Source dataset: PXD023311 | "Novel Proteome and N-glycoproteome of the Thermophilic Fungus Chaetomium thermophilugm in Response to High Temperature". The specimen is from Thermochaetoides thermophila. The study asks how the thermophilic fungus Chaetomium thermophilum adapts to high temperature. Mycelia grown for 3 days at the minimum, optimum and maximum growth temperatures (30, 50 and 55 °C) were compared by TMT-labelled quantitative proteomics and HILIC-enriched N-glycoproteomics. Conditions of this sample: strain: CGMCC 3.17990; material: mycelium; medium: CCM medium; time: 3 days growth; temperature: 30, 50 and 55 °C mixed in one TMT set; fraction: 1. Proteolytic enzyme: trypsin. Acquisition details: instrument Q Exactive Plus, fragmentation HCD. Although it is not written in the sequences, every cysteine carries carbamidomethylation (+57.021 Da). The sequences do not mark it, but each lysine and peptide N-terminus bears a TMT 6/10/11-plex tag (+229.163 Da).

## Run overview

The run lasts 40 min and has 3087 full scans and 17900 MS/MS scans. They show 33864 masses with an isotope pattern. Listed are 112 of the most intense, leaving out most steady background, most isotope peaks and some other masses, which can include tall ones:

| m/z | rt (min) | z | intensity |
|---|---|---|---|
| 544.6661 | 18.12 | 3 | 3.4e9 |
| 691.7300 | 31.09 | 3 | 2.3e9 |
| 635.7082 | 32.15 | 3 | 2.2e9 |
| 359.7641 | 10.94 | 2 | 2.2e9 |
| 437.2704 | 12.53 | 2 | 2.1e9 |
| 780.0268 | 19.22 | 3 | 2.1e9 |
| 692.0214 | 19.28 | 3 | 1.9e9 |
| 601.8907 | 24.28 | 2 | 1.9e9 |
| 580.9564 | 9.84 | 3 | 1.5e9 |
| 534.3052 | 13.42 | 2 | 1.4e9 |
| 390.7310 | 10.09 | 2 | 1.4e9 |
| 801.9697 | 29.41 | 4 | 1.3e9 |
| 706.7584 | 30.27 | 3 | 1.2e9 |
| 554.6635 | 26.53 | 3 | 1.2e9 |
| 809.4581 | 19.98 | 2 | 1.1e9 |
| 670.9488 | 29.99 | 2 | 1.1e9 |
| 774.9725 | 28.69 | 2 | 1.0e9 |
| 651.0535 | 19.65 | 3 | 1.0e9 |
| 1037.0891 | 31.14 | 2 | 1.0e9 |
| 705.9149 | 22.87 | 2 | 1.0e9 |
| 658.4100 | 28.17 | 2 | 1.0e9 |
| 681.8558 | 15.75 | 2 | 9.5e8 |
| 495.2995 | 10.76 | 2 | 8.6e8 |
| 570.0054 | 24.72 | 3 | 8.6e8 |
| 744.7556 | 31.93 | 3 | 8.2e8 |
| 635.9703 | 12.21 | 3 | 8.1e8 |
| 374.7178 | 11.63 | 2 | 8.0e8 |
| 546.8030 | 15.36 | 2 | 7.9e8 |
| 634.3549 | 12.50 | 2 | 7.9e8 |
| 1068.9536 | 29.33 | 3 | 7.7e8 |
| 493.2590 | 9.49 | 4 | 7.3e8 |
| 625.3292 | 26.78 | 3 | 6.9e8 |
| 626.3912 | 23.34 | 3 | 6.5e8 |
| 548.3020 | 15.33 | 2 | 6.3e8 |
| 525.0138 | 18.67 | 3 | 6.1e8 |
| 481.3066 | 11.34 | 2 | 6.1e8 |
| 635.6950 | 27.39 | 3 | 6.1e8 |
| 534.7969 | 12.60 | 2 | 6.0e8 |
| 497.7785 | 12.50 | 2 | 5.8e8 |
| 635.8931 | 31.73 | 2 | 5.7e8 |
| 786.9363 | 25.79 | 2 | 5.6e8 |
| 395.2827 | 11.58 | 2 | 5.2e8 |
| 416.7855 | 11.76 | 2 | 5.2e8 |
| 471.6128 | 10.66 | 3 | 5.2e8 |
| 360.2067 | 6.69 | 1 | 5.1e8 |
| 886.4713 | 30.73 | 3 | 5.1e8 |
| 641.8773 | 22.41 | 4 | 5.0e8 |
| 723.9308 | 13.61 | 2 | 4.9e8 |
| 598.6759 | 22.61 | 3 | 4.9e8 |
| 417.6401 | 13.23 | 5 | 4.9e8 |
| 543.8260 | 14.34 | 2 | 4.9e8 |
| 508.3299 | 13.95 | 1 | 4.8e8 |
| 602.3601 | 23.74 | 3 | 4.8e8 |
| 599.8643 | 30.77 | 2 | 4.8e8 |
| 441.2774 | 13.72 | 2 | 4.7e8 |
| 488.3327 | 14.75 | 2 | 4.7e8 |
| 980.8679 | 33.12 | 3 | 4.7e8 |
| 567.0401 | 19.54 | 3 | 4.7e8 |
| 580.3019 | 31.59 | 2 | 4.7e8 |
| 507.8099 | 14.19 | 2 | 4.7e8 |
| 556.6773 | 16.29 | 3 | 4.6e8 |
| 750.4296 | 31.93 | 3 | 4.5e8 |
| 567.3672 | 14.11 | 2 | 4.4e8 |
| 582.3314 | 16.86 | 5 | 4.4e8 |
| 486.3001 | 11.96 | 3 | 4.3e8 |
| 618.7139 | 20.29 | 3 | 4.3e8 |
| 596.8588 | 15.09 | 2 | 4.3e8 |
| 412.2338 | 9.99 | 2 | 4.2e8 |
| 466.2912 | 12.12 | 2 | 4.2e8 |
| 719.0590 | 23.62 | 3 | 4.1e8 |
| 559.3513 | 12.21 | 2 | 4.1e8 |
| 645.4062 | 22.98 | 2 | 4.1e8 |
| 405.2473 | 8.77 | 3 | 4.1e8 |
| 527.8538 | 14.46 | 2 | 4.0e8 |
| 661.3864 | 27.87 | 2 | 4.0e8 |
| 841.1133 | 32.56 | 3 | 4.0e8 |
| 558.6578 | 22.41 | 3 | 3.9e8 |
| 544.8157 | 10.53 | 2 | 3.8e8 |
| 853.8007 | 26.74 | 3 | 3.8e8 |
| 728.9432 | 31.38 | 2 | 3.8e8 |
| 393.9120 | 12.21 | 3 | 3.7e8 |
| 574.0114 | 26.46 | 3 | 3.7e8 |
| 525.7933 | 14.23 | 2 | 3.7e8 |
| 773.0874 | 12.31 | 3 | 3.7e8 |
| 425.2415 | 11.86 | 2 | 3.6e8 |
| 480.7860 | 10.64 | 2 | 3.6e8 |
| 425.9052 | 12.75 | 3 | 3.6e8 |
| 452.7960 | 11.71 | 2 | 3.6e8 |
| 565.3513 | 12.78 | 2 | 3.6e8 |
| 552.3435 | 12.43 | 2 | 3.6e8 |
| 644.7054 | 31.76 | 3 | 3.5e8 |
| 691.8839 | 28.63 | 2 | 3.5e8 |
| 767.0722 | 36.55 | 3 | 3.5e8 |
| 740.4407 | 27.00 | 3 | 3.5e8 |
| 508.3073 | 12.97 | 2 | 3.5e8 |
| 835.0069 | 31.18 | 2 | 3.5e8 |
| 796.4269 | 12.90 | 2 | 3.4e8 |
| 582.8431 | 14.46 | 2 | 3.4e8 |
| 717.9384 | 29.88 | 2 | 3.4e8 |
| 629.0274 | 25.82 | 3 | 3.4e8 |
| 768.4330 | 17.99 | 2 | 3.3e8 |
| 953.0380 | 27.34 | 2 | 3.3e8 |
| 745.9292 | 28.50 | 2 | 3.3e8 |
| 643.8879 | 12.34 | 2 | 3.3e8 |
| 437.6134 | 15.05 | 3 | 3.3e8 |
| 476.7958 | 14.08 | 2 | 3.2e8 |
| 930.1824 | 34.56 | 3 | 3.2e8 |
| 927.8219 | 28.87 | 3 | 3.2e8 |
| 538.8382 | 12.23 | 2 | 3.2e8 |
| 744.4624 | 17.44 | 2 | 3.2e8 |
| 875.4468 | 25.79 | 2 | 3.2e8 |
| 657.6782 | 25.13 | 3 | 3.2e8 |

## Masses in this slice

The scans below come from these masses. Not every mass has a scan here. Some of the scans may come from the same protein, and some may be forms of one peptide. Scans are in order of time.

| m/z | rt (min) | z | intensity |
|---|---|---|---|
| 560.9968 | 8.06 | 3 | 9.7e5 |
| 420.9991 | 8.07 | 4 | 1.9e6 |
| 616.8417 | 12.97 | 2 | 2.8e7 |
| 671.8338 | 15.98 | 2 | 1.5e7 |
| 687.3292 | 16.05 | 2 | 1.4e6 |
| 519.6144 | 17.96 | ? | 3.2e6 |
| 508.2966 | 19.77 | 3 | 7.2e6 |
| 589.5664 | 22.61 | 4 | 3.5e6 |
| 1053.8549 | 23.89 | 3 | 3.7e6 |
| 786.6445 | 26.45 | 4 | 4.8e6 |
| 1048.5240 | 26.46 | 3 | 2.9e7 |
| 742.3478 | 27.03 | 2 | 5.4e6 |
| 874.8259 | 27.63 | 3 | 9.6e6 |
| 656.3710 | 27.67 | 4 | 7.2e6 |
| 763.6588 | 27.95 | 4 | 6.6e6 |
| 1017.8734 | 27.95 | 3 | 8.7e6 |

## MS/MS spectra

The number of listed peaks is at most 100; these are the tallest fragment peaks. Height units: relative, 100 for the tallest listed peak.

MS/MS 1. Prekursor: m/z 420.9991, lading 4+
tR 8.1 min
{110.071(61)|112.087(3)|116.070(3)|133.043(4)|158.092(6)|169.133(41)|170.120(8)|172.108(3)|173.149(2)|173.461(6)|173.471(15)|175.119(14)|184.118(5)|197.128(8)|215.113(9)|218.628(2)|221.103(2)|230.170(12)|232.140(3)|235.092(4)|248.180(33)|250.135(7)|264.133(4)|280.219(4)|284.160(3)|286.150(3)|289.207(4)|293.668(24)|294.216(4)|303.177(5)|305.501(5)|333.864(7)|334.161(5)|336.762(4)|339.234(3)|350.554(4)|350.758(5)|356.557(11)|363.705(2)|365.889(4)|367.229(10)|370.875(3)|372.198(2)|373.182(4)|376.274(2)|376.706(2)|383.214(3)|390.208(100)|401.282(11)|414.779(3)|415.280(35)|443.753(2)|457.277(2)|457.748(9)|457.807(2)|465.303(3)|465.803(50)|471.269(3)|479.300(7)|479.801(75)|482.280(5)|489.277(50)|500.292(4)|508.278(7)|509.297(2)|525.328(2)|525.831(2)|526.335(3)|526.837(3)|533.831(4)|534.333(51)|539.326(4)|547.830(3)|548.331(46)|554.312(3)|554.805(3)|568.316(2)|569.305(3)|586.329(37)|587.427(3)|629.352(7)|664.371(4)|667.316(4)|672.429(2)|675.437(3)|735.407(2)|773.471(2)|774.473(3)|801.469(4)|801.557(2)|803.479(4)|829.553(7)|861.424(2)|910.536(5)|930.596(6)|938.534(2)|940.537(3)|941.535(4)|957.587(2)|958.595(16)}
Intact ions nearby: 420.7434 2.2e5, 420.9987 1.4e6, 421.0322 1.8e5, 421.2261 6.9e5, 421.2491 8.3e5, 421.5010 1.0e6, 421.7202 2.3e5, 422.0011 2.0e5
Peptide call: KIEEHPVSAGR
Match probability: 99%
Ions assigned:
  175.12 y_1
  232.14 y_2
  303.18 y_3
  390.21 y_4
  489.28 y_5
  586.33 y_6
  293.67 y_6²⁺
  587.43 b_1
  294.22 b_1²⁺
  350.76 b_2²⁺
  829.55 b_3
  415.28 b_3²⁺
  958.60 b_4
  479.80 b_4²⁺
  548.33 b_5²⁺
  365.89 b_5³⁺
  158.09 y_1-NH3
  215.11 y_2-NH3
  286.15 y_3-NH3
  372.20 y_4-H2O
  373.18 y_4-NH3
  471.27 y_5-H2O
  568.32 y_6-H2O
  569.31 y_6-NH3
  539.33 b_5-H2O²⁺
  801.56 a_3
  930.60 a_4
  169.13 int. PV-CO
  197.13 int. PV
  284.16 int. PVS
  110.07 imm H
  112.09 imm R-NH3
  230.17 tag ion

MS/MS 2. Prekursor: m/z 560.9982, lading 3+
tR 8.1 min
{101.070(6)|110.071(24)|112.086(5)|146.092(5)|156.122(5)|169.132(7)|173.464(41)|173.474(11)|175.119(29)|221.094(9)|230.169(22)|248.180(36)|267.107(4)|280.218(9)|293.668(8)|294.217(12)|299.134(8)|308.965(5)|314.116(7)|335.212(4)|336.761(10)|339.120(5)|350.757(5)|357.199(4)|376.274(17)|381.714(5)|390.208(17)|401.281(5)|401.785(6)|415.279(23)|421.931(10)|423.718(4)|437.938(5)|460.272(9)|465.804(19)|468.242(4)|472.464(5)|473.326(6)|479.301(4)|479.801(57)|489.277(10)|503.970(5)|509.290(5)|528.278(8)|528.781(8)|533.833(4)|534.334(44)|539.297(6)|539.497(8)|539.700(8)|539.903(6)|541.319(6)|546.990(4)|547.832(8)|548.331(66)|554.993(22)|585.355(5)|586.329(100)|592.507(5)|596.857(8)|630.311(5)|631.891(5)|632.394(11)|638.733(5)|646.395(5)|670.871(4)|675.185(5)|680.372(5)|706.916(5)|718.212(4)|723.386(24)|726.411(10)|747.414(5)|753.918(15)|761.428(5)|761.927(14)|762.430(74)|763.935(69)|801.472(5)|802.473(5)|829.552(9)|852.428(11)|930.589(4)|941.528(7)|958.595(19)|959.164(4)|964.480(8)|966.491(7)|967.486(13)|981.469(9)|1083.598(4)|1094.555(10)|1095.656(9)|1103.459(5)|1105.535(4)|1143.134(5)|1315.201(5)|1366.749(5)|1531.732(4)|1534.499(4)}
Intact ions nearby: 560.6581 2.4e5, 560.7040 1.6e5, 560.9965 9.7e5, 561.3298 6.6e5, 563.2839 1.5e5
Same neutral mass as scan 1, at another charge and at about the same time. The peaks in common include that scan's b_4, b_4²⁺, b_5²⁺, y_1, y_4, y_5, y_6 and y_6²⁺.
Peptide call: KIEEHPVSAGR
Match probability: 99%
Ions assigned:
  175.12 y_1
  390.21 y_4
  489.28 y_5
  586.33 y_6
  293.67 y_6²⁺
  723.39 y_7
  852.43 y_8
  981.47 y_9
  1094.56 y_10
  294.22 b_1²⁺
  350.76 b_2²⁺
  829.55 b_3
  415.28 b_3²⁺
  958.60 b_4
  479.80 b_4²⁺
  1095.66 b_5
  548.33 b_5²⁺
  596.86 b_6²⁺
  646.40 b_7²⁺
  554.99 parent-H2O³⁺
  110.07 imm H
  112.09 imm R-NH3
  230.17 tag ion

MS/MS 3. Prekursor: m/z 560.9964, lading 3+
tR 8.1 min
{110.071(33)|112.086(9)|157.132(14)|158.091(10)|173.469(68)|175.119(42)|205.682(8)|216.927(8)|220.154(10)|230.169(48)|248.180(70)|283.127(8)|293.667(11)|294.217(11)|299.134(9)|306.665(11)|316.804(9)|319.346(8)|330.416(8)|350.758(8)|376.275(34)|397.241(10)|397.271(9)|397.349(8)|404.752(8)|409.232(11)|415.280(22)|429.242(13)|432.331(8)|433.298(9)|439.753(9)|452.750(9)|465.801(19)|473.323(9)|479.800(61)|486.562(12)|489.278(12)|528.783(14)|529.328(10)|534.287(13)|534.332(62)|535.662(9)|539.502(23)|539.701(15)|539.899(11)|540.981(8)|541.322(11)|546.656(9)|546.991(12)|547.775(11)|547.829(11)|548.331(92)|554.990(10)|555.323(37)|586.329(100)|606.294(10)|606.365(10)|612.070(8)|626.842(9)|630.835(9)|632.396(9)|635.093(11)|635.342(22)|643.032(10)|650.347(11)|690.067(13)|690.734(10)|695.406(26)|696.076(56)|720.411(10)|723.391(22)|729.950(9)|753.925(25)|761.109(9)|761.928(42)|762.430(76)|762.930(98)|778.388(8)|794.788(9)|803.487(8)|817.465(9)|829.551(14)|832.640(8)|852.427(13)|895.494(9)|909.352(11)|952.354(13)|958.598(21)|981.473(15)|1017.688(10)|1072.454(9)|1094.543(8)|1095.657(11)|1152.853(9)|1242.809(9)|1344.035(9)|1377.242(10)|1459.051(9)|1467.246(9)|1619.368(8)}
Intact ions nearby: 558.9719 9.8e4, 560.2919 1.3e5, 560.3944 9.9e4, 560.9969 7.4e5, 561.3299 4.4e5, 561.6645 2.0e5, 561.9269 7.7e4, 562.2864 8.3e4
Same neutral mass as scan 1, at another charge and at about the same time. Shared peaks include that scan's b_3²⁺, b_4, b_4²⁺, b_5²⁺, y_1, y_5, y_6 and y_6²⁺.
Peptide call: KIEEHPVSAGR
Match probability: 99%
Ions assigned:
  175.12 y_1
  489.28 y_5
  586.33 y_6
  293.67 y_6²⁺
  723.39 y_7
  852.43 y_8
  981.47 y_9
  1094.54 y_10
  547.78 y_10²⁺
  294.22 b_1²⁺
  350.76 b_2²⁺
  829.55 b_3
  415.28 b_3²⁺
  958.60 b_4
  479.80 b_4²⁺
  1095.66 b_5
  548.33 b_5²⁺
  753.93 b_10²⁺
  158.09 y_1-NH3
  554.99 parent-H2O³⁺
  555.32 parent-NH3³⁺
  110.07 imm H
  112.09 imm R-NH3
  230.17 tag ion

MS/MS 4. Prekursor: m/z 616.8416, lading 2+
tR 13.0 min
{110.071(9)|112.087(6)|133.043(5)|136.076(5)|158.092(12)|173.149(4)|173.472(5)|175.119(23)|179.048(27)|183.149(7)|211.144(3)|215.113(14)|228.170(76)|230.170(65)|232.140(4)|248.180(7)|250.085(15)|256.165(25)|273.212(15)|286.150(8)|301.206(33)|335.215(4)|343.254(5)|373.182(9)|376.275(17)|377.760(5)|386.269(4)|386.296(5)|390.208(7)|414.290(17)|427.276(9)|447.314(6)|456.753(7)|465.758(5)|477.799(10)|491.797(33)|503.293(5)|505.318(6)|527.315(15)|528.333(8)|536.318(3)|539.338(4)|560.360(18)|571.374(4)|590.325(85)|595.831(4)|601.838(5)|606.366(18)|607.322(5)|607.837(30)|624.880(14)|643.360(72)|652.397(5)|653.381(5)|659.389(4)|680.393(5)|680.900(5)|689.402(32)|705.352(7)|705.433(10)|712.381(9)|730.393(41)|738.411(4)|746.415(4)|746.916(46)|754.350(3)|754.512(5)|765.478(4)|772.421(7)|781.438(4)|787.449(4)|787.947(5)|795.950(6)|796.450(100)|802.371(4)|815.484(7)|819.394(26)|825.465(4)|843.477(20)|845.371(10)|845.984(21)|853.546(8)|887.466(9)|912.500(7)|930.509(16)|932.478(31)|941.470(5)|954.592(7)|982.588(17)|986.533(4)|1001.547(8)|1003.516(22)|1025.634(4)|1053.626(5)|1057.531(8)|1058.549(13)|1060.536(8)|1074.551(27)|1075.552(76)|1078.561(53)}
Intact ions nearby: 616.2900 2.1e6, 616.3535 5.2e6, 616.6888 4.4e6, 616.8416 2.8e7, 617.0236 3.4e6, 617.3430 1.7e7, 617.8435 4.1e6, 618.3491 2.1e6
Peptide call: AINDSISAGR
Match probability: 99%
Ions assigned:
  175.12 y_1
  232.14 y_2
  390.21 y_4
  503.29 y_5
  590.33 y_6
  705.35 y_7
  819.39 y_8
  932.48 y_9
  301.21 b_1
  414.29 b_2
  528.33 b_3
  643.36 b_4
  730.39 b_5
  843.48 b_6
  930.51 b_7
  1001.55 b_8
  158.09 y_1-NH3
  215.11 y_2-NH3
  286.15 y_3-NH3
  373.18 y_4-NH3
  802.37 y_8-NH3
  712.38 b_5-H2O
  825.47 b_6-H2O
  912.50 b_7-H2O
  273.21 a_1
  386.30 a_2
  815.48 a_6
  607.84 parent-H2O²⁺
  112.09 imm R-NH3
  230.17 tag ion

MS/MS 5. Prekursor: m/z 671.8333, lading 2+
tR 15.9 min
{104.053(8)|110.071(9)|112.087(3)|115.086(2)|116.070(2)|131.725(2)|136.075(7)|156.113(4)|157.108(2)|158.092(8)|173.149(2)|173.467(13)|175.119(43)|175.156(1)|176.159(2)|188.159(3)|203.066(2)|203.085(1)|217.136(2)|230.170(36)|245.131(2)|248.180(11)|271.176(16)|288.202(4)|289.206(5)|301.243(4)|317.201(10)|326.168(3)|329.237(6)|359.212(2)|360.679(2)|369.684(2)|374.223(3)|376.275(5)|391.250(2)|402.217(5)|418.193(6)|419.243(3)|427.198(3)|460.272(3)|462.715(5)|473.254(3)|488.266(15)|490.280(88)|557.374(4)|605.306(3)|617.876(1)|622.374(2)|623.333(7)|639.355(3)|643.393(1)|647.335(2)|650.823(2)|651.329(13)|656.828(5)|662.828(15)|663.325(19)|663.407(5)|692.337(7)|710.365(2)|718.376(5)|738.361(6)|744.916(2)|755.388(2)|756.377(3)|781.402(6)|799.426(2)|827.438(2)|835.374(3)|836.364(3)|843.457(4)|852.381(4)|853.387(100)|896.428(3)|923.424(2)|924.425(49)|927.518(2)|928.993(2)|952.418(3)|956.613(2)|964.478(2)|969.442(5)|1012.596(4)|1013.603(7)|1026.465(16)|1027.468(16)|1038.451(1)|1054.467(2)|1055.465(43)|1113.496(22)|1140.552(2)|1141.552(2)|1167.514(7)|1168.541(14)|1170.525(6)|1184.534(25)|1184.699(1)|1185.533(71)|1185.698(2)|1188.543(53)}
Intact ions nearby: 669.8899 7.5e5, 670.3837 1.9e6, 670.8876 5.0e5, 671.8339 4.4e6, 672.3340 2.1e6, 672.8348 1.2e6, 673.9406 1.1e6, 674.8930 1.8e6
Peptide call: SGNYSDAMLR
Match probability: 99%
Ions assigned:
  175.12 y_1
  288.20 y_2
  419.24 y_3
  490.28 y_4
  605.31 y_5
  692.34 y_6
  969.44 y_8
  1026.47 y_9
  317.20 b_1
  374.22 b_2
  488.27 b_3
  651.33 b_4
  738.36 b_5
  853.39 b_6
  924.43 b_7
  1055.47 b_8
  1168.54 b_9
  157.11 y_1-H2O
  158.09 y_1-NH3
  271.18 y_2-NH3
  402.22 y_3-NH3
  473.25 y_4-NH3
  952.42 y_8-NH3
  835.37 b_6-H2O
  836.36 b_6-NH3
  289.21 a_1
  460.27 a_3
  623.33 a_4
  710.37 a_5
  896.43 a_7
  1027.47 a_8
  1140.55 a_9
  662.83 parent-H2O²⁺
  663.33 parent-NH3²⁺
  203.07 int. SD
  203.09 int. AM
  217.14 int. ML-CO
  245.13 int. ML
  104.05 imm M
  112.09 imm R-NH3
  136.08 imm Y
  230.17 tag ion
  1141.55 a_9 M+1

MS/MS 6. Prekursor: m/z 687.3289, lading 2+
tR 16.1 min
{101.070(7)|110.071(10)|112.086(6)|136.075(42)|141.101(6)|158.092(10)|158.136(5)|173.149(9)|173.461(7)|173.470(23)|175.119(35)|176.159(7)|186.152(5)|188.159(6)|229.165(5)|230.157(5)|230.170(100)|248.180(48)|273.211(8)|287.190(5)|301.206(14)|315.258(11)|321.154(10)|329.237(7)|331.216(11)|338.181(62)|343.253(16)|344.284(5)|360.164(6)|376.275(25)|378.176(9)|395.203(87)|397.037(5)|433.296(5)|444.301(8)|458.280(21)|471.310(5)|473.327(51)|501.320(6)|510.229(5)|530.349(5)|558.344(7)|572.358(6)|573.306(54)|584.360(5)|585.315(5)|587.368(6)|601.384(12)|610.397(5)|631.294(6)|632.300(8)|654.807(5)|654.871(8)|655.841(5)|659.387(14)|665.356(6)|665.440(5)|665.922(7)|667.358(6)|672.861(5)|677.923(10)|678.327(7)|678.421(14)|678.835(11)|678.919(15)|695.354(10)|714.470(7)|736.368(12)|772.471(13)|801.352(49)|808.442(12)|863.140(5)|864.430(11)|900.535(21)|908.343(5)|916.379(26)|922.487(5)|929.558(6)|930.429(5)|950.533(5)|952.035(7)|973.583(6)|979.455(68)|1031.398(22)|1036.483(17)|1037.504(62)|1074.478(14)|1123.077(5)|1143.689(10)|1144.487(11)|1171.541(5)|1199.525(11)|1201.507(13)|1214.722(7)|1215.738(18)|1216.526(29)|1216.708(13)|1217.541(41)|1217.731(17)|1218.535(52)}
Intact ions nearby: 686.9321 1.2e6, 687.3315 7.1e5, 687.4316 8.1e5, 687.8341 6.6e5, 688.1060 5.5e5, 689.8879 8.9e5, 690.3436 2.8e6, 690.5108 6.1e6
Peptide call: IDDYQDGYR
Match probability: 99%
Ions assigned:
  175.12 y_1
  338.18 y_2
  395.20 y_3
  510.23 y_4
  801.35 y_6
  916.38 y_7
  1031.40 y_8
  343.25 b_1
  458.28 b_2
  573.31 b_3
  736.37 b_4
  864.43 b_5
  979.46 b_6
  1036.48 b_7
  158.09 y_1-NH3
  321.15 y_2-NH3
  378.18 y_3-NH3
  315.26 a_1
  678.33 parent-H2O²⁺
  101.07 imm Q
  112.09 imm R-NH3
  136.08 imm Y
  230.17 tag ion
  678.84 parent-H2O²⁺ M+1

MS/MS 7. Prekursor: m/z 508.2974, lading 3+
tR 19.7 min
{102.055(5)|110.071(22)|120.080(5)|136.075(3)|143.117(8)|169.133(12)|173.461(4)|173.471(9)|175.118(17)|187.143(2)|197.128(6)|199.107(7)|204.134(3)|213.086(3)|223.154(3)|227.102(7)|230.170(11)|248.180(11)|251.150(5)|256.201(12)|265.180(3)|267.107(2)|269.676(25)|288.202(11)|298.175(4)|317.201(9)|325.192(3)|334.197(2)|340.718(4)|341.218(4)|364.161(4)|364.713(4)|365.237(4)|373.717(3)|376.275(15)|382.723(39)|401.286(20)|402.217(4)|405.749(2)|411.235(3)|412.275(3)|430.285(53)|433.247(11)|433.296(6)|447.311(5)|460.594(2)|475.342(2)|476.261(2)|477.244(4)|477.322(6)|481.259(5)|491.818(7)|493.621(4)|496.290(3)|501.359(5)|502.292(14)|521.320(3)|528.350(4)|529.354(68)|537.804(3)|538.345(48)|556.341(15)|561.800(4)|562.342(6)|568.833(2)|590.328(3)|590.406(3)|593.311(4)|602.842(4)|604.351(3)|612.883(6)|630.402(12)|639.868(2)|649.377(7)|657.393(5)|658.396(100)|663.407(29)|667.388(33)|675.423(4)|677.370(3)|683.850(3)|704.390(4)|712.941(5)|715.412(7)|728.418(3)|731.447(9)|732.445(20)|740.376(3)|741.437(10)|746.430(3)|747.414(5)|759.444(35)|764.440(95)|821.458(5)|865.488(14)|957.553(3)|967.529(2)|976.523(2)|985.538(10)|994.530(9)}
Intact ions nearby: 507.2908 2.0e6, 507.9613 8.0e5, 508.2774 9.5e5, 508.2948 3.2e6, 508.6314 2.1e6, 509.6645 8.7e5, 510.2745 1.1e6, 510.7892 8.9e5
Peptide call: SIVETPEHLLR
Match probability: 99%
Ions assigned:
  175.12 y_1
  288.20 y_2
  401.29 y_3
  538.35 y_4
  269.68 y_4²⁺
  667.39 y_5
  334.20 y_5²⁺
  764.44 y_6
  382.72 y_6²⁺
  865.49 y_7
  433.25 y_7²⁺
  994.53 y_8
  317.20 b_1
  430.29 b_2
  529.35 b_3
  658.40 b_4
  759.44 b_5
  985.54 b_7
  561.80 b_8²⁺
  521.32 y_4-NH3
  649.38 y_5-H2O
  325.19 y_5-H2O²⁺
  746.43 y_6-H2O
  747.41 y_6-NH3
  373.72 y_6-H2O²⁺
  976.52 y_8-H2O
  412.28 b_2-H2O
  741.44 b_5-H2O
  967.53 b_7-H2O
  501.36 a_3
  630.40 a_4
  731.45 a_5
  502.29 parent-H2O³⁺
  199.11 int. TP
  223.15 int. HL-CO
  227.10 int. PE
  251.15 int. HL
  267.11 int. EH
  364.16 int. PEH
  477.24 int. PEHL
  590.33 int. PEHLL
  102.06 imm E
  110.07 imm H
  230.17 tag ion

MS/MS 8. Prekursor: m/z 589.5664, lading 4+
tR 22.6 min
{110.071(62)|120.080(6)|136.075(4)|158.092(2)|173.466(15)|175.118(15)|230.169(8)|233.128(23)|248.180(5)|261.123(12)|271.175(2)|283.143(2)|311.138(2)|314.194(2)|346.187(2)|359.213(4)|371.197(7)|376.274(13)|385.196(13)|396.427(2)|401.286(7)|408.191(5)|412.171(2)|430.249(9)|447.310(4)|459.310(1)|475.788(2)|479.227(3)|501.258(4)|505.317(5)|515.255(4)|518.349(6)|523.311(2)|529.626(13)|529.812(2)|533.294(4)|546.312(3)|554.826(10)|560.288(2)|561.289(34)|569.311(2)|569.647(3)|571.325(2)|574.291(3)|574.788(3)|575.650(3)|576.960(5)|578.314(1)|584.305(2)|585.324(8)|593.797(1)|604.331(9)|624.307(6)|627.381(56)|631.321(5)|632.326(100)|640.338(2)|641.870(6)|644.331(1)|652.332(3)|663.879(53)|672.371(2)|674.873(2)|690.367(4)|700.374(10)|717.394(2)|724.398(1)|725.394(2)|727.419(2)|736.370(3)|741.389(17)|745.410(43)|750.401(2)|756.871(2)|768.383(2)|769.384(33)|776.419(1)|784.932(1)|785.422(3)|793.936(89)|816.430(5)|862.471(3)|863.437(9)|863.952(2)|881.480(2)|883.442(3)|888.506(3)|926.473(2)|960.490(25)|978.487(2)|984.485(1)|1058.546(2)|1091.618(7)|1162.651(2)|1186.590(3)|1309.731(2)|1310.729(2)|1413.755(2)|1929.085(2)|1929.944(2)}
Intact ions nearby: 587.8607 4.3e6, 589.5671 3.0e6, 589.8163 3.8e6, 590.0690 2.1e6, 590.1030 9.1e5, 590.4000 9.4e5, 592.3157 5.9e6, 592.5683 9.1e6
Peptide call: EAMAHPYFAPIRDPEILR
Match probability: 99%
Ions assigned:
  175.12 y_1
  401.29 y_3
  627.38 y_5
  314.19 y_5²⁺
  554.83 y_9²⁺
  663.88 y_11²⁺
  745.41 y_12²⁺
  793.94 y_13²⁺
  529.63 y_13³⁺
  862.47 y_14²⁺
  359.21 b_1
  430.25 b_2
  561.29 b_3
  632.33 b_4
  769.38 b_5
  385.20 b_5²⁺
  515.26 b_7²⁺
  624.31 b_9²⁺
  576.96 b_13³⁺
  652.33 b_15³⁺
  158.09 y_1-NH3
  271.18 y_2-NH3
  724.40 y_6-H2O
  881.48 y_7-NH3
  1091.62 y_9-NH3
  546.31 y_9-NH3²⁺
  1162.65 y_10-NH3
  1309.73 y_11-NH3
  784.93 y_13-H2O²⁺
  785.42 y_13-NH3²⁺
  533.29 a_3
  604.33 a_4
  741.39 a_5
  233.13 int. PY-CO
  261.12 int. PY
  283.14 int. YF-CO
  311.14 int. YF
  408.19 int. PYF
  479.23 int. PYFA
  110.07 imm H
  120.08 imm F
  136.08 imm Y
  230.17 tag ion
  1310.73 y_11-NH3 M+1

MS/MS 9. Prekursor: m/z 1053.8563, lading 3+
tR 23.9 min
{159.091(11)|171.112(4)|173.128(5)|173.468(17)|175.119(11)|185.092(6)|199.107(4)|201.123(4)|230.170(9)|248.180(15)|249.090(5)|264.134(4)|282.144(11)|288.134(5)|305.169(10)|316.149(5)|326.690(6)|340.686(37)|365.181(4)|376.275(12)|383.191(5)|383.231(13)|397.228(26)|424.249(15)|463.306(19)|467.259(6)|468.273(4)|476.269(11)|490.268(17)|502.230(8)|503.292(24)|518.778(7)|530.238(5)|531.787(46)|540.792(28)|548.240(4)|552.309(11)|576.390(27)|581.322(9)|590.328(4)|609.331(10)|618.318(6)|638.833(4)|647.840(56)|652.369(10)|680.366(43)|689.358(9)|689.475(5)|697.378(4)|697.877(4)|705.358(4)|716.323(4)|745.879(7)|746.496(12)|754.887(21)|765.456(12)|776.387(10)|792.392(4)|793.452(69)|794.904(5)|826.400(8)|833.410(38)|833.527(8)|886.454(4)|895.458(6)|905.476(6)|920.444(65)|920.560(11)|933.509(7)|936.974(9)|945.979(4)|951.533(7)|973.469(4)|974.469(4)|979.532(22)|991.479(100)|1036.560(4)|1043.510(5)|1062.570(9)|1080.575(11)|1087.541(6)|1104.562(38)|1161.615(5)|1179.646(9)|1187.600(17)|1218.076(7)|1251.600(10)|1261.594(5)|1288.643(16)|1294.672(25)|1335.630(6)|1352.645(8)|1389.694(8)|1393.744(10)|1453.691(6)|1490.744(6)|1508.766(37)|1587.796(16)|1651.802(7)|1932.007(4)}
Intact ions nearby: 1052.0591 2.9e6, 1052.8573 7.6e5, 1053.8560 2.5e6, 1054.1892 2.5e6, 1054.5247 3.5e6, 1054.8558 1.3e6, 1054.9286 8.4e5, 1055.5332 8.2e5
Peptide call: GHQGAIWTVDVDPTTTM[Oxidation]IASGSADNTIR
Match probability: 99%
Ions assigned:
  175.12 y_1
  503.29 y_4
  618.32 y_5
  689.36 y_6
  776.39 y_7
  833.41 y_8
  920.44 y_9
  991.48 y_10
  1104.56 y_11
  1251.60 y_12
  1352.65 y_13
  1453.69 y_14
  1651.80 y_16
  826.40 y_16²⁺
  424.25 b_2
  552.31 b_3
  609.33 b_4
  305.17 b_4²⁺
  680.37 b_5
  340.69 b_5²⁺
  793.45 b_6
  397.23 b_6²⁺
  979.53 b_7
  490.27 b_7²⁺
  1080.58 b_8
  540.79 b_8²⁺
  1179.65 b_9
  590.33 b_9²⁺
  1294.67 b_10
  647.84 b_10²⁺
  1393.74 b_11
  697.38 b_11²⁺
  1508.77 b_12
  754.89 b_12²⁺
  973.47 y_10-H2O
  1087.54 y_11-NH3
  1187.60 y_12-CH4SO
  1288.64 y_13-CH4SO
  1335.63 y_13-NH3
  1389.69 y_14-CH4SO
  1062.57 b_8-H2O
  531.79 b_8-H2O²⁺
  581.32 b_9-H2O²⁺
  638.83 b_10-H2O²⁺
  1490.74 b_12-H2O
  745.88 b_12-H2O²⁺
  1587.80 b_13-H2O
  794.90 b_13-NH3²⁺
  895.46 b_15-H2O²⁺
  945.98 b_16-H2O²⁺
  652.37 a_5
  765.46 a_6
  951.53 a_7
  171.11 int. PT-CO
  173.13 int. TV-CO
  199.11 int. PT
  201.12 int. TV
  249.09 int. TM[Oxidation]
  288.13 int. WT
  316.15 int. TVD
  502.23 int. WTVD
  548.24 int. PTTTM[Oxidation]
  159.09 imm W
  230.17 tag ion
  697.88 b_11²⁺ M+1
  974.47 y_10-H2O M+1

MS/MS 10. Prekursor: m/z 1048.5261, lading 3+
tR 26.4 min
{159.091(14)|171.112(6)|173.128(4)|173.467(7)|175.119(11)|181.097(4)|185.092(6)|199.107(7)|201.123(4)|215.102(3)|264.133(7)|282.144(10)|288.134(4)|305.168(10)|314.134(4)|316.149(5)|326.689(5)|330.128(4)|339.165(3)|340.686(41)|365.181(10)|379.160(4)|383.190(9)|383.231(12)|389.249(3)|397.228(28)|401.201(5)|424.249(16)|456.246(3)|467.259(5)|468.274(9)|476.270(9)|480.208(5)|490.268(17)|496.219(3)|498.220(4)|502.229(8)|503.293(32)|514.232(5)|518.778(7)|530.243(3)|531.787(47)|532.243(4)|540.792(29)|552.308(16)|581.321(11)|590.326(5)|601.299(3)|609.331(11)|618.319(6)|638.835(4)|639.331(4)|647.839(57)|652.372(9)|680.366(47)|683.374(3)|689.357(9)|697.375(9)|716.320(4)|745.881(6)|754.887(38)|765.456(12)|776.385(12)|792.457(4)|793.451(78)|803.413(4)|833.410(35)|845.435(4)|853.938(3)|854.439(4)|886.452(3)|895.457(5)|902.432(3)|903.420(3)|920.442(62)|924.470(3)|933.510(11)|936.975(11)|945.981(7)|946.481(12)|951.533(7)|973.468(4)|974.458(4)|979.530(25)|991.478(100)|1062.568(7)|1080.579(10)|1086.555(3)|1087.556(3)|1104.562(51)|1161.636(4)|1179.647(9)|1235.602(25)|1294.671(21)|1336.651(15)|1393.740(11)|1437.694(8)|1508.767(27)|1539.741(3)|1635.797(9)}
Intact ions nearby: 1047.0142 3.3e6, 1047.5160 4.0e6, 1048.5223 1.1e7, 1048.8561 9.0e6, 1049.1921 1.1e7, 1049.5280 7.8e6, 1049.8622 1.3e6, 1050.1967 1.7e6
Compared with scan 9, this peptide measures about 15.99 Da lighter. The peaks in common include scan 9's y_4, y_5, y_6, y_7, y_8, y_9, y_10 and y_11. Moved by the same mass: scan 9's y_12 to 1235.60, y_13 to 1336.65, y_14 to 1437.69, y_16 to 1635.80.
Peptide call: GHQGAIWTVDVDPTTTMIASGSADNTIR
Match probability: 99%
Ions assigned:
  175.12 y_1
  389.25 y_3
  503.29 y_4
  618.32 y_5
  689.36 y_6
  776.39 y_7
  833.41 y_8
  920.44 y_9
  991.48 y_10
  1104.56 y_11
  1235.60 y_12
  1336.65 y_13
  1437.69 y_14
  1635.80 y_16
  424.25 b_2
  552.31 b_3
  609.33 b_4
  305.17 b_4²⁺
  680.37 b_5
  340.69 b_5²⁺
  793.45 b_6
  397.23 b_6²⁺
  979.53 b_7
  490.27 b_7²⁺
  1080.58 b_8
  540.79 b_8²⁺
  1179.65 b_9
  590.33 b_9²⁺
  1294.67 b_10
  647.84 b_10²⁺
  1393.74 b_11
  697.38 b_11²⁺
  1508.77 b_12
  754.89 b_12²⁺
  803.41 b_13²⁺
  853.94 b_14²⁺
  601.30 y_5-NH3
  902.43 y_9-H2O
  903.42 y_9-NH3
  973.47 y_10-H2O
  974.46 y_10-NH3
  1086.56 y_11-H2O
  1062.57 b_8-H2O
  531.79 b_8-H2O²⁺
  1161.64 b_9-H2O
  581.32 b_9-H2O²⁺
  638.84 b_10-H2O²⁺
  639.33 b_10-NH3²⁺
  745.88 b_12-H2O²⁺
  895.46 b_15-H2O²⁺
  945.98 b_16-H2O²⁺
  652.37 a_5
  765.46 a_6
  951.53 a_7
  171.11 int. PT-CO
  173.13 int. TV-CO
  181.10 int. PT-H2O
  199.11 int. PT
  201.12 int. TV
  215.10 int. VD
  288.13 int. WT
  314.13 int. DPT
  316.15 int. TVD
  330.13 int. DVD
  401.20 int. PTTT
  502.23 int. WTVD
  532.24 int. PTTTM
  159.09 imm W
  854.44 b_14²⁺ M+1
  946.48 b_16-H2O²⁺ M+1
  1087.56 y_11-H2O M+1

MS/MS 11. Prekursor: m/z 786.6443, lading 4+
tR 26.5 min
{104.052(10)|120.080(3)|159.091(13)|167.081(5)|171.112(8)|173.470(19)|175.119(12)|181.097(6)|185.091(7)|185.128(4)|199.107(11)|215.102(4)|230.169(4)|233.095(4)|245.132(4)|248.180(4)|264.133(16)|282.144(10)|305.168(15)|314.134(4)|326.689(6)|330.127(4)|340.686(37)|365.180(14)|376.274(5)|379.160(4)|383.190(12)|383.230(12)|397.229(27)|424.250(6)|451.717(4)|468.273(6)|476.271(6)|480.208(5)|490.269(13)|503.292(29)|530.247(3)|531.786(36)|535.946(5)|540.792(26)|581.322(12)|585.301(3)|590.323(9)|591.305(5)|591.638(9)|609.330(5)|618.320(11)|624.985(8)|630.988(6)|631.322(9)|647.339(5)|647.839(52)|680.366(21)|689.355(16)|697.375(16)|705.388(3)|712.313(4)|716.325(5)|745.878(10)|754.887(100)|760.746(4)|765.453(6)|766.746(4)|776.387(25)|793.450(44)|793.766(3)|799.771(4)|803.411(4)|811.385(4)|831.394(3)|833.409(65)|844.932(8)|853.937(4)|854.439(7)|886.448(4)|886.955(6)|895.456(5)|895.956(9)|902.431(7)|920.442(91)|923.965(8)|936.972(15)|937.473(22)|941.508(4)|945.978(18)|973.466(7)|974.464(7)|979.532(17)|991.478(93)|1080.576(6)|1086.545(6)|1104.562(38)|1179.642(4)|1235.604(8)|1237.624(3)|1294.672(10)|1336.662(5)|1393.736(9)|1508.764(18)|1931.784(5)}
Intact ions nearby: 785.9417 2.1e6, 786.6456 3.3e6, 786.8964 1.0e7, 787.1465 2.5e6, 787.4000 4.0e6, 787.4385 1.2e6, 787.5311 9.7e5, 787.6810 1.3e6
The same neutral mass as scan 10, in a different charge state and at about the same time. Recurring here: that scan's y_5, y_6, y_7, y_8, y_9, y_10, y_11 and y_12.
Peptide call: GHQGAIWTVDVDPTTTMIASGSADNTIR
Match probability: 99%
Ions assigned:
  175.12 y_1
  503.29 y_4
  618.32 y_5
  689.36 y_6
  776.39 y_7
  833.41 y_8
  920.44 y_9
  991.48 y_10
  1104.56 y_11
  1235.60 y_12
  424.25 b_2
  609.33 b_4
  305.17 b_4²⁺
  680.37 b_5
  340.69 b_5²⁺
  793.45 b_6
  397.23 b_6²⁺
  979.53 b_7
  490.27 b_7²⁺
  1080.58 b_8
  540.79 b_8²⁺
  1179.64 b_9
  590.32 b_9²⁺
  1294.67 b_10
  647.84 b_10²⁺
  1393.74 b_11
  697.38 b_11²⁺
  1508.76 b_12
  754.89 b_12²⁺
  803.41 b_13²⁺
  853.94 b_14²⁺
  902.43 y_9-H2O
  451.72 y_9-H2O²⁺
  973.47 y_10-H2O
  1086.55 y_11-H2O
  531.79 b_8-H2O²⁺
  581.32 b_9-H2O²⁺
  745.88 b_12-H2O²⁺
  844.93 b_14-H2O²⁺
  895.46 b_15-H2O²⁺
  945.98 b_16-H2O²⁺
  765.45 a_6
  171.11 int. PT-CO
  181.10 int. PT-H2O
  185.13 int. AI
  199.11 int. PT
  215.10 int. VD
  233.10 int. TM
  245.13 int. MI
  314.13 int. DPT
  330.13 int. DVD
  104.05 imm M
  159.09 imm W
  230.17 tag ion
  854.44 b_14²⁺ M+1
  895.96 b_15-H2O²⁺ M+1
  974.46 y_10-H2O M+1

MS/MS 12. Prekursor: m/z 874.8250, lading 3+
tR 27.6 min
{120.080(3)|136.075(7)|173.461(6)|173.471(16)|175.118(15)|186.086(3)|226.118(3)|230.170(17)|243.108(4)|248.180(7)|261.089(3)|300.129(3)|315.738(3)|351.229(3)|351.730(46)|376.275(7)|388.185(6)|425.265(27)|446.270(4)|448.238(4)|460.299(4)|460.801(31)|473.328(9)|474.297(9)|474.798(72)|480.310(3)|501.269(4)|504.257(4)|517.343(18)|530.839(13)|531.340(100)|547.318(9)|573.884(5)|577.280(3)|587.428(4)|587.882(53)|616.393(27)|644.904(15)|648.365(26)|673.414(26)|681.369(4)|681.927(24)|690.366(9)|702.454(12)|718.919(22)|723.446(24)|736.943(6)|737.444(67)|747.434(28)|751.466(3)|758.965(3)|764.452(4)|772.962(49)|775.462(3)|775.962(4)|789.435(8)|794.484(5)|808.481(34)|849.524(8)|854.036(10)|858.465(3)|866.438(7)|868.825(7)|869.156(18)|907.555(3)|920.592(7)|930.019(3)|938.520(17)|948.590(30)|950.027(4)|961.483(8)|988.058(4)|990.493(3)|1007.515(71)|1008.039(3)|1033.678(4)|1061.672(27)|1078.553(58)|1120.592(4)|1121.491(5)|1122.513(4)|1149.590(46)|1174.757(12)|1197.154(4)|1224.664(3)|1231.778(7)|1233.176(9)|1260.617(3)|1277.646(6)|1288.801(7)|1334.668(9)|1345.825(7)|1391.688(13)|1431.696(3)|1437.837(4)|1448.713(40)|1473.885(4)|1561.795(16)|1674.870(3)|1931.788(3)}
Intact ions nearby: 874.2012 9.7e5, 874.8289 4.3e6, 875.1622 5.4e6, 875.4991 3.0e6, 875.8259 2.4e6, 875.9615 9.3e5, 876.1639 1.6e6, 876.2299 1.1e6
Peptide call: KDFVILGGGQAAMEVTTTAVR
Match probability: 99%
Ions assigned:
  175.12 y_1
  446.27 y_4
  547.32 y_5
  648.37 y_6
  747.43 y_7
  1007.52 y_9
  504.26 y_9²⁺
  1078.55 y_10
  1149.59 y_11
  1277.65 y_12
  1334.67 y_13
  1391.69 y_14
  1448.71 y_15
  1561.80 y_16
  1674.87 y_17
  587.43 b_1
  702.45 b_2
  351.73 b_2²⁺
  849.52 b_3
  425.27 b_3²⁺
  948.59 b_4
  474.80 b_4²⁺
  1061.67 b_5
  531.34 b_5²⁺
  1174.76 b_6
  587.88 b_6²⁺
  1231.78 b_7
  616.39 b_7²⁺
  1288.80 b_8
  644.90 b_8²⁺
  1345.83 b_9
  673.41 b_9²⁺
  1473.89 b_10
  737.44 b_10²⁺
  772.96 b_11²⁺
  808.48 b_12²⁺
  938.52 b_14²⁺
  988.06 b_15²⁺
  858.47 y_8-H2O
  990.49 y_9-NH3
  1260.62 y_12-NH3
  1431.70 y_15-NH3
  764.45 b_11-NH3²⁺
  920.59 a_4
  1033.68 a_5
  868.83 parent-H2O³⁺
  869.16 parent-NH3³⁺
  186.09 int. GQ
  243.11 int. GGQ
  261.09 int. ME
  300.13 int. GGGQ
  120.08 imm F
  230.17 tag ion

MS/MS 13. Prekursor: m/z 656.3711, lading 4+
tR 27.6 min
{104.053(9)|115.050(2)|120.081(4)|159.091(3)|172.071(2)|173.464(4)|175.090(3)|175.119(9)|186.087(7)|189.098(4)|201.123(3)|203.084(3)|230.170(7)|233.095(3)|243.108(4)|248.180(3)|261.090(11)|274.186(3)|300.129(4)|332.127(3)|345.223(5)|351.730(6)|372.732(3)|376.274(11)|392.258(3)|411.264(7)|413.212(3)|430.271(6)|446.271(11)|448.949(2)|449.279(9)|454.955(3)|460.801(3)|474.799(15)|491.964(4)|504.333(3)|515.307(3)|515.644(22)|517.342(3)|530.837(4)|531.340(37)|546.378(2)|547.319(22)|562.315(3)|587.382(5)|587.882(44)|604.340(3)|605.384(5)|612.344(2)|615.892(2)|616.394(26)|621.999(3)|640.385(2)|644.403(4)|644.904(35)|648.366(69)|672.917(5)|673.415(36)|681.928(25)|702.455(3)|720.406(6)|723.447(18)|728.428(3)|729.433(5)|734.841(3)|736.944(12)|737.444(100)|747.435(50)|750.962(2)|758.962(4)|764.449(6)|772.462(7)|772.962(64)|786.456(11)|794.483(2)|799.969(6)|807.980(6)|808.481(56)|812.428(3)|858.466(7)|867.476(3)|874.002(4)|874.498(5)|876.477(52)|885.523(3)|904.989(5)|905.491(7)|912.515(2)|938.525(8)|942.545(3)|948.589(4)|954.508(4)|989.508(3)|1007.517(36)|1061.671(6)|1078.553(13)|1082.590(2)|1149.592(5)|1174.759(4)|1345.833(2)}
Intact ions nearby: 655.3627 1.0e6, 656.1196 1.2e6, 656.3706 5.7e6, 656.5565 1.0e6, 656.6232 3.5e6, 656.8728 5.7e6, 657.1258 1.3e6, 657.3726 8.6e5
The same neutral mass as scan 12, at another charge and at about the same time. The peaks in common include scan 12's y_1, y_4, y_5, y_6, y_7, y_9, y_10 and y_11.
Peptide call: KDFVILGGGQAAMEVTTTAVR
Match probability: 99%
Ions assigned:
  175.12 y_1
  274.19 y_2
  345.22 y_3
  446.27 y_4
  547.32 y_5
  648.37 y_6
  747.44 y_7
  876.48 y_8
  1007.52 y_9
  1078.55 y_10
  1149.59 y_11
  702.46 b_2
  351.73 b_2²⁺
  948.59 b_4
  474.80 b_4²⁺
  1061.67 b_5
  531.34 b_5²⁺
  1174.76 b_6
  587.88 b_6²⁺
  616.39 b_7²⁺
  644.90 b_8²⁺
  1345.83 b_9
  673.42 b_9²⁺
  737.44 b_10²⁺
  772.96 b_11²⁺
  808.48 b_12²⁺
  874.00 b_13²⁺
  938.53 b_14²⁺
  858.47 y_8-H2O
  989.51 y_9-H2O
  764.45 b_11-NH3²⁺
  799.97 b_12-NH3²⁺
  115.05 int. GG
  172.07 int. GGG
  175.09 int. AM-CO
  186.09 int. GQ
  201.12 int. VT
  203.08 int. AM
  233.10 int. ME-CO
  243.11 int. GGQ
  261.09 int. ME
  300.13 int. GGGQ
  332.13 int. AME
  104.05 imm M
  120.08 imm F
  230.17 tag ion
  874.50 b_13²⁺ M+1

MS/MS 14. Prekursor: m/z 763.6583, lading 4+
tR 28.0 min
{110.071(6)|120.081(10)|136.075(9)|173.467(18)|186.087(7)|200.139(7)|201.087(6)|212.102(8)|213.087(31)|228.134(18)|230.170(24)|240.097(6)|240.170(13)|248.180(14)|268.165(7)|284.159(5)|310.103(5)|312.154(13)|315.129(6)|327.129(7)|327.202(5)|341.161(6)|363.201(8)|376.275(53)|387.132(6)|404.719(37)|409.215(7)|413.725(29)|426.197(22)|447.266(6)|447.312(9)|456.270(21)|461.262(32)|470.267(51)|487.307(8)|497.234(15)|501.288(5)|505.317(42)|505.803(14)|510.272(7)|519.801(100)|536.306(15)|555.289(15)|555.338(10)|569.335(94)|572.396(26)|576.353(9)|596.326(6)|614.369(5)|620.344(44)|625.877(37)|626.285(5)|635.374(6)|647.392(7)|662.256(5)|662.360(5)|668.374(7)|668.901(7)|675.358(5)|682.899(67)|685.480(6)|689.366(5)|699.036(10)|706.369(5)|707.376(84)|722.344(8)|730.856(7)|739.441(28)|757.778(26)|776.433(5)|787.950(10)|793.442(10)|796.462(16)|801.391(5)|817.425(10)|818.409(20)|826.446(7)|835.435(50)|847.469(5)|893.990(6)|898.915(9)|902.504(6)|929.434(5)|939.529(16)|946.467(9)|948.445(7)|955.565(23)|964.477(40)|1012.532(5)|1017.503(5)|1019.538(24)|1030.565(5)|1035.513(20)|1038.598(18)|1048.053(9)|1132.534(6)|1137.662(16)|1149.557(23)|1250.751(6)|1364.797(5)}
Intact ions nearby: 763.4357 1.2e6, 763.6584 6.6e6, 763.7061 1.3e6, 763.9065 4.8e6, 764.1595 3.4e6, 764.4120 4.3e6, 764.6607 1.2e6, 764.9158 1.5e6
Peptide call: MGHLGTIVVLNINPDVNAEQSDEK
Match probability: 99%
Ions assigned:
  376.28 y_1
  505.32 y_2
  620.34 y_3
  707.38 y_4
  835.44 y_5
  964.48 y_6
  1035.51 y_7
  1149.56 y_8
  730.86 y_11²⁺
  555.29 b_3
  668.37 b_4
  363.20 b_5²⁺
  826.45 b_6
  413.73 b_6²⁺
  939.53 b_7
  470.27 b_7²⁺
  1038.60 b_8
  519.80 b_8²⁺
  1137.66 b_9
  569.34 b_9²⁺
  1250.75 b_10
  625.88 b_10²⁺
  1364.80 b_11
  682.90 b_11²⁺
  739.44 b_12²⁺
  796.46 b_13²⁺
  902.50 b_15²⁺
  487.31 y_2-H2O
  689.37 y_4-H2O
  817.43 y_5-H2O
  818.41 y_5-NH3
  409.22 y_5-H2O²⁺
  946.47 y_6-H2O
  1017.50 y_7-H2O
  1132.53 y_8-NH3
  722.34 y_11-NH3²⁺
  1048.05 y_17-H2O²⁺
  404.72 b_6-H2O²⁺
  461.26 b_7-H2O²⁺
  787.95 b_13-NH3²⁺
  893.99 b_15-NH3²⁺
  186.09 int. NA
  200.14 int. LN-CO
  201.09 int. AE
  212.10 int. NP
  213.09 int. PD
  228.13 int. LN
  312.15 int. PDV
  315.13 int. NAE
  327.13 int. NPD
  327.20 int. VLN
  426.20 int. NPDV
  497.23 int. PDVNA
  110.07 imm H
  230.17 tag ion

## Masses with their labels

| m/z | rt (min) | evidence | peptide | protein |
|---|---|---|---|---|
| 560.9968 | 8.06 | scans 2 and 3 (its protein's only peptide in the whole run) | KIEEHPVSAGR | chitin synthase (G0S3N8) (rests on one peptide) |
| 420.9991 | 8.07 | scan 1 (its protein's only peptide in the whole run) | KIEEHPVSAGR | chitin synthase (G0S3N8) (rests on one peptide) |
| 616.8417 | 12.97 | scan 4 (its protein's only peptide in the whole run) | AINDSISAGR | Uncharacterized protein (G0S6A5) (rests on one peptide) |
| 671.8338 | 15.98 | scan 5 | SGNYSDAMLR | EDC4-like protein pdc1 beta-propeller domain-containing protein (G0RYS4) |
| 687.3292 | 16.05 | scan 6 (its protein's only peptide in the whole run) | IDDYQDGYR | RNA helicase (G0SEG4) (rests on one peptide) |
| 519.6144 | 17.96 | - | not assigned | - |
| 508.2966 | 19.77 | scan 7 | SIVETPEHLLR | EDC4-like protein pdc1 beta-propeller domain-containing protein (G0RYS4) |
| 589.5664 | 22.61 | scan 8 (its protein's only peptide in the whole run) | EAMAHPYFAPIRDPEILR | Casein kinase II subunit alpha (G0SF20) (rests on one peptide) |
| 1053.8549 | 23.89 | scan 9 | GHQGAIWTVDVDPTTTM[Oxidation]IASGSADNTIR | TIF34 |
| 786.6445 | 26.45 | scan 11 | GHQGAIWTVDVDPTTTMIASGSADNTIR | TIF34 |
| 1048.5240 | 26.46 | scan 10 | GHQGAIWTVDVDPTTTMIASGSADNTIR | TIF34 |
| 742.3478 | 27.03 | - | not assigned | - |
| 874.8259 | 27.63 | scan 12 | KDFVILGGGQAAMEVTTTAVR | TIF34 |
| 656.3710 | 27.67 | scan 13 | KDFVILGGGQAAMEVTTTAVR | TIF34 |
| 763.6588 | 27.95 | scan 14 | MGHLGTIVVLNINPDVNAEQSDEK | TIF34 |
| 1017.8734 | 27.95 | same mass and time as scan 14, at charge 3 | MGHLGTIVVLNINPDVNAEQSDEK | TIF34 |

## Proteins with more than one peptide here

- Scans 5 and 7: 2 peptides of EDC4-like protein pdc1 beta-propeller domain-containing protein (CTHT_0007720, G0RYS4, Chaetomium thermophilum). These scans cover residues 376-386 and 1506-1515 of its 1659 residues.
- Scans 9, 10, 11, 12, 13 and 14: 3 peptides of Eukaryotic translation initiation factor 3 subunit I (TIF34, G0S9H3, Chaetomium thermophilum). These scans cover residues 50-77, 116-139 and 244-264 of its 354 residues.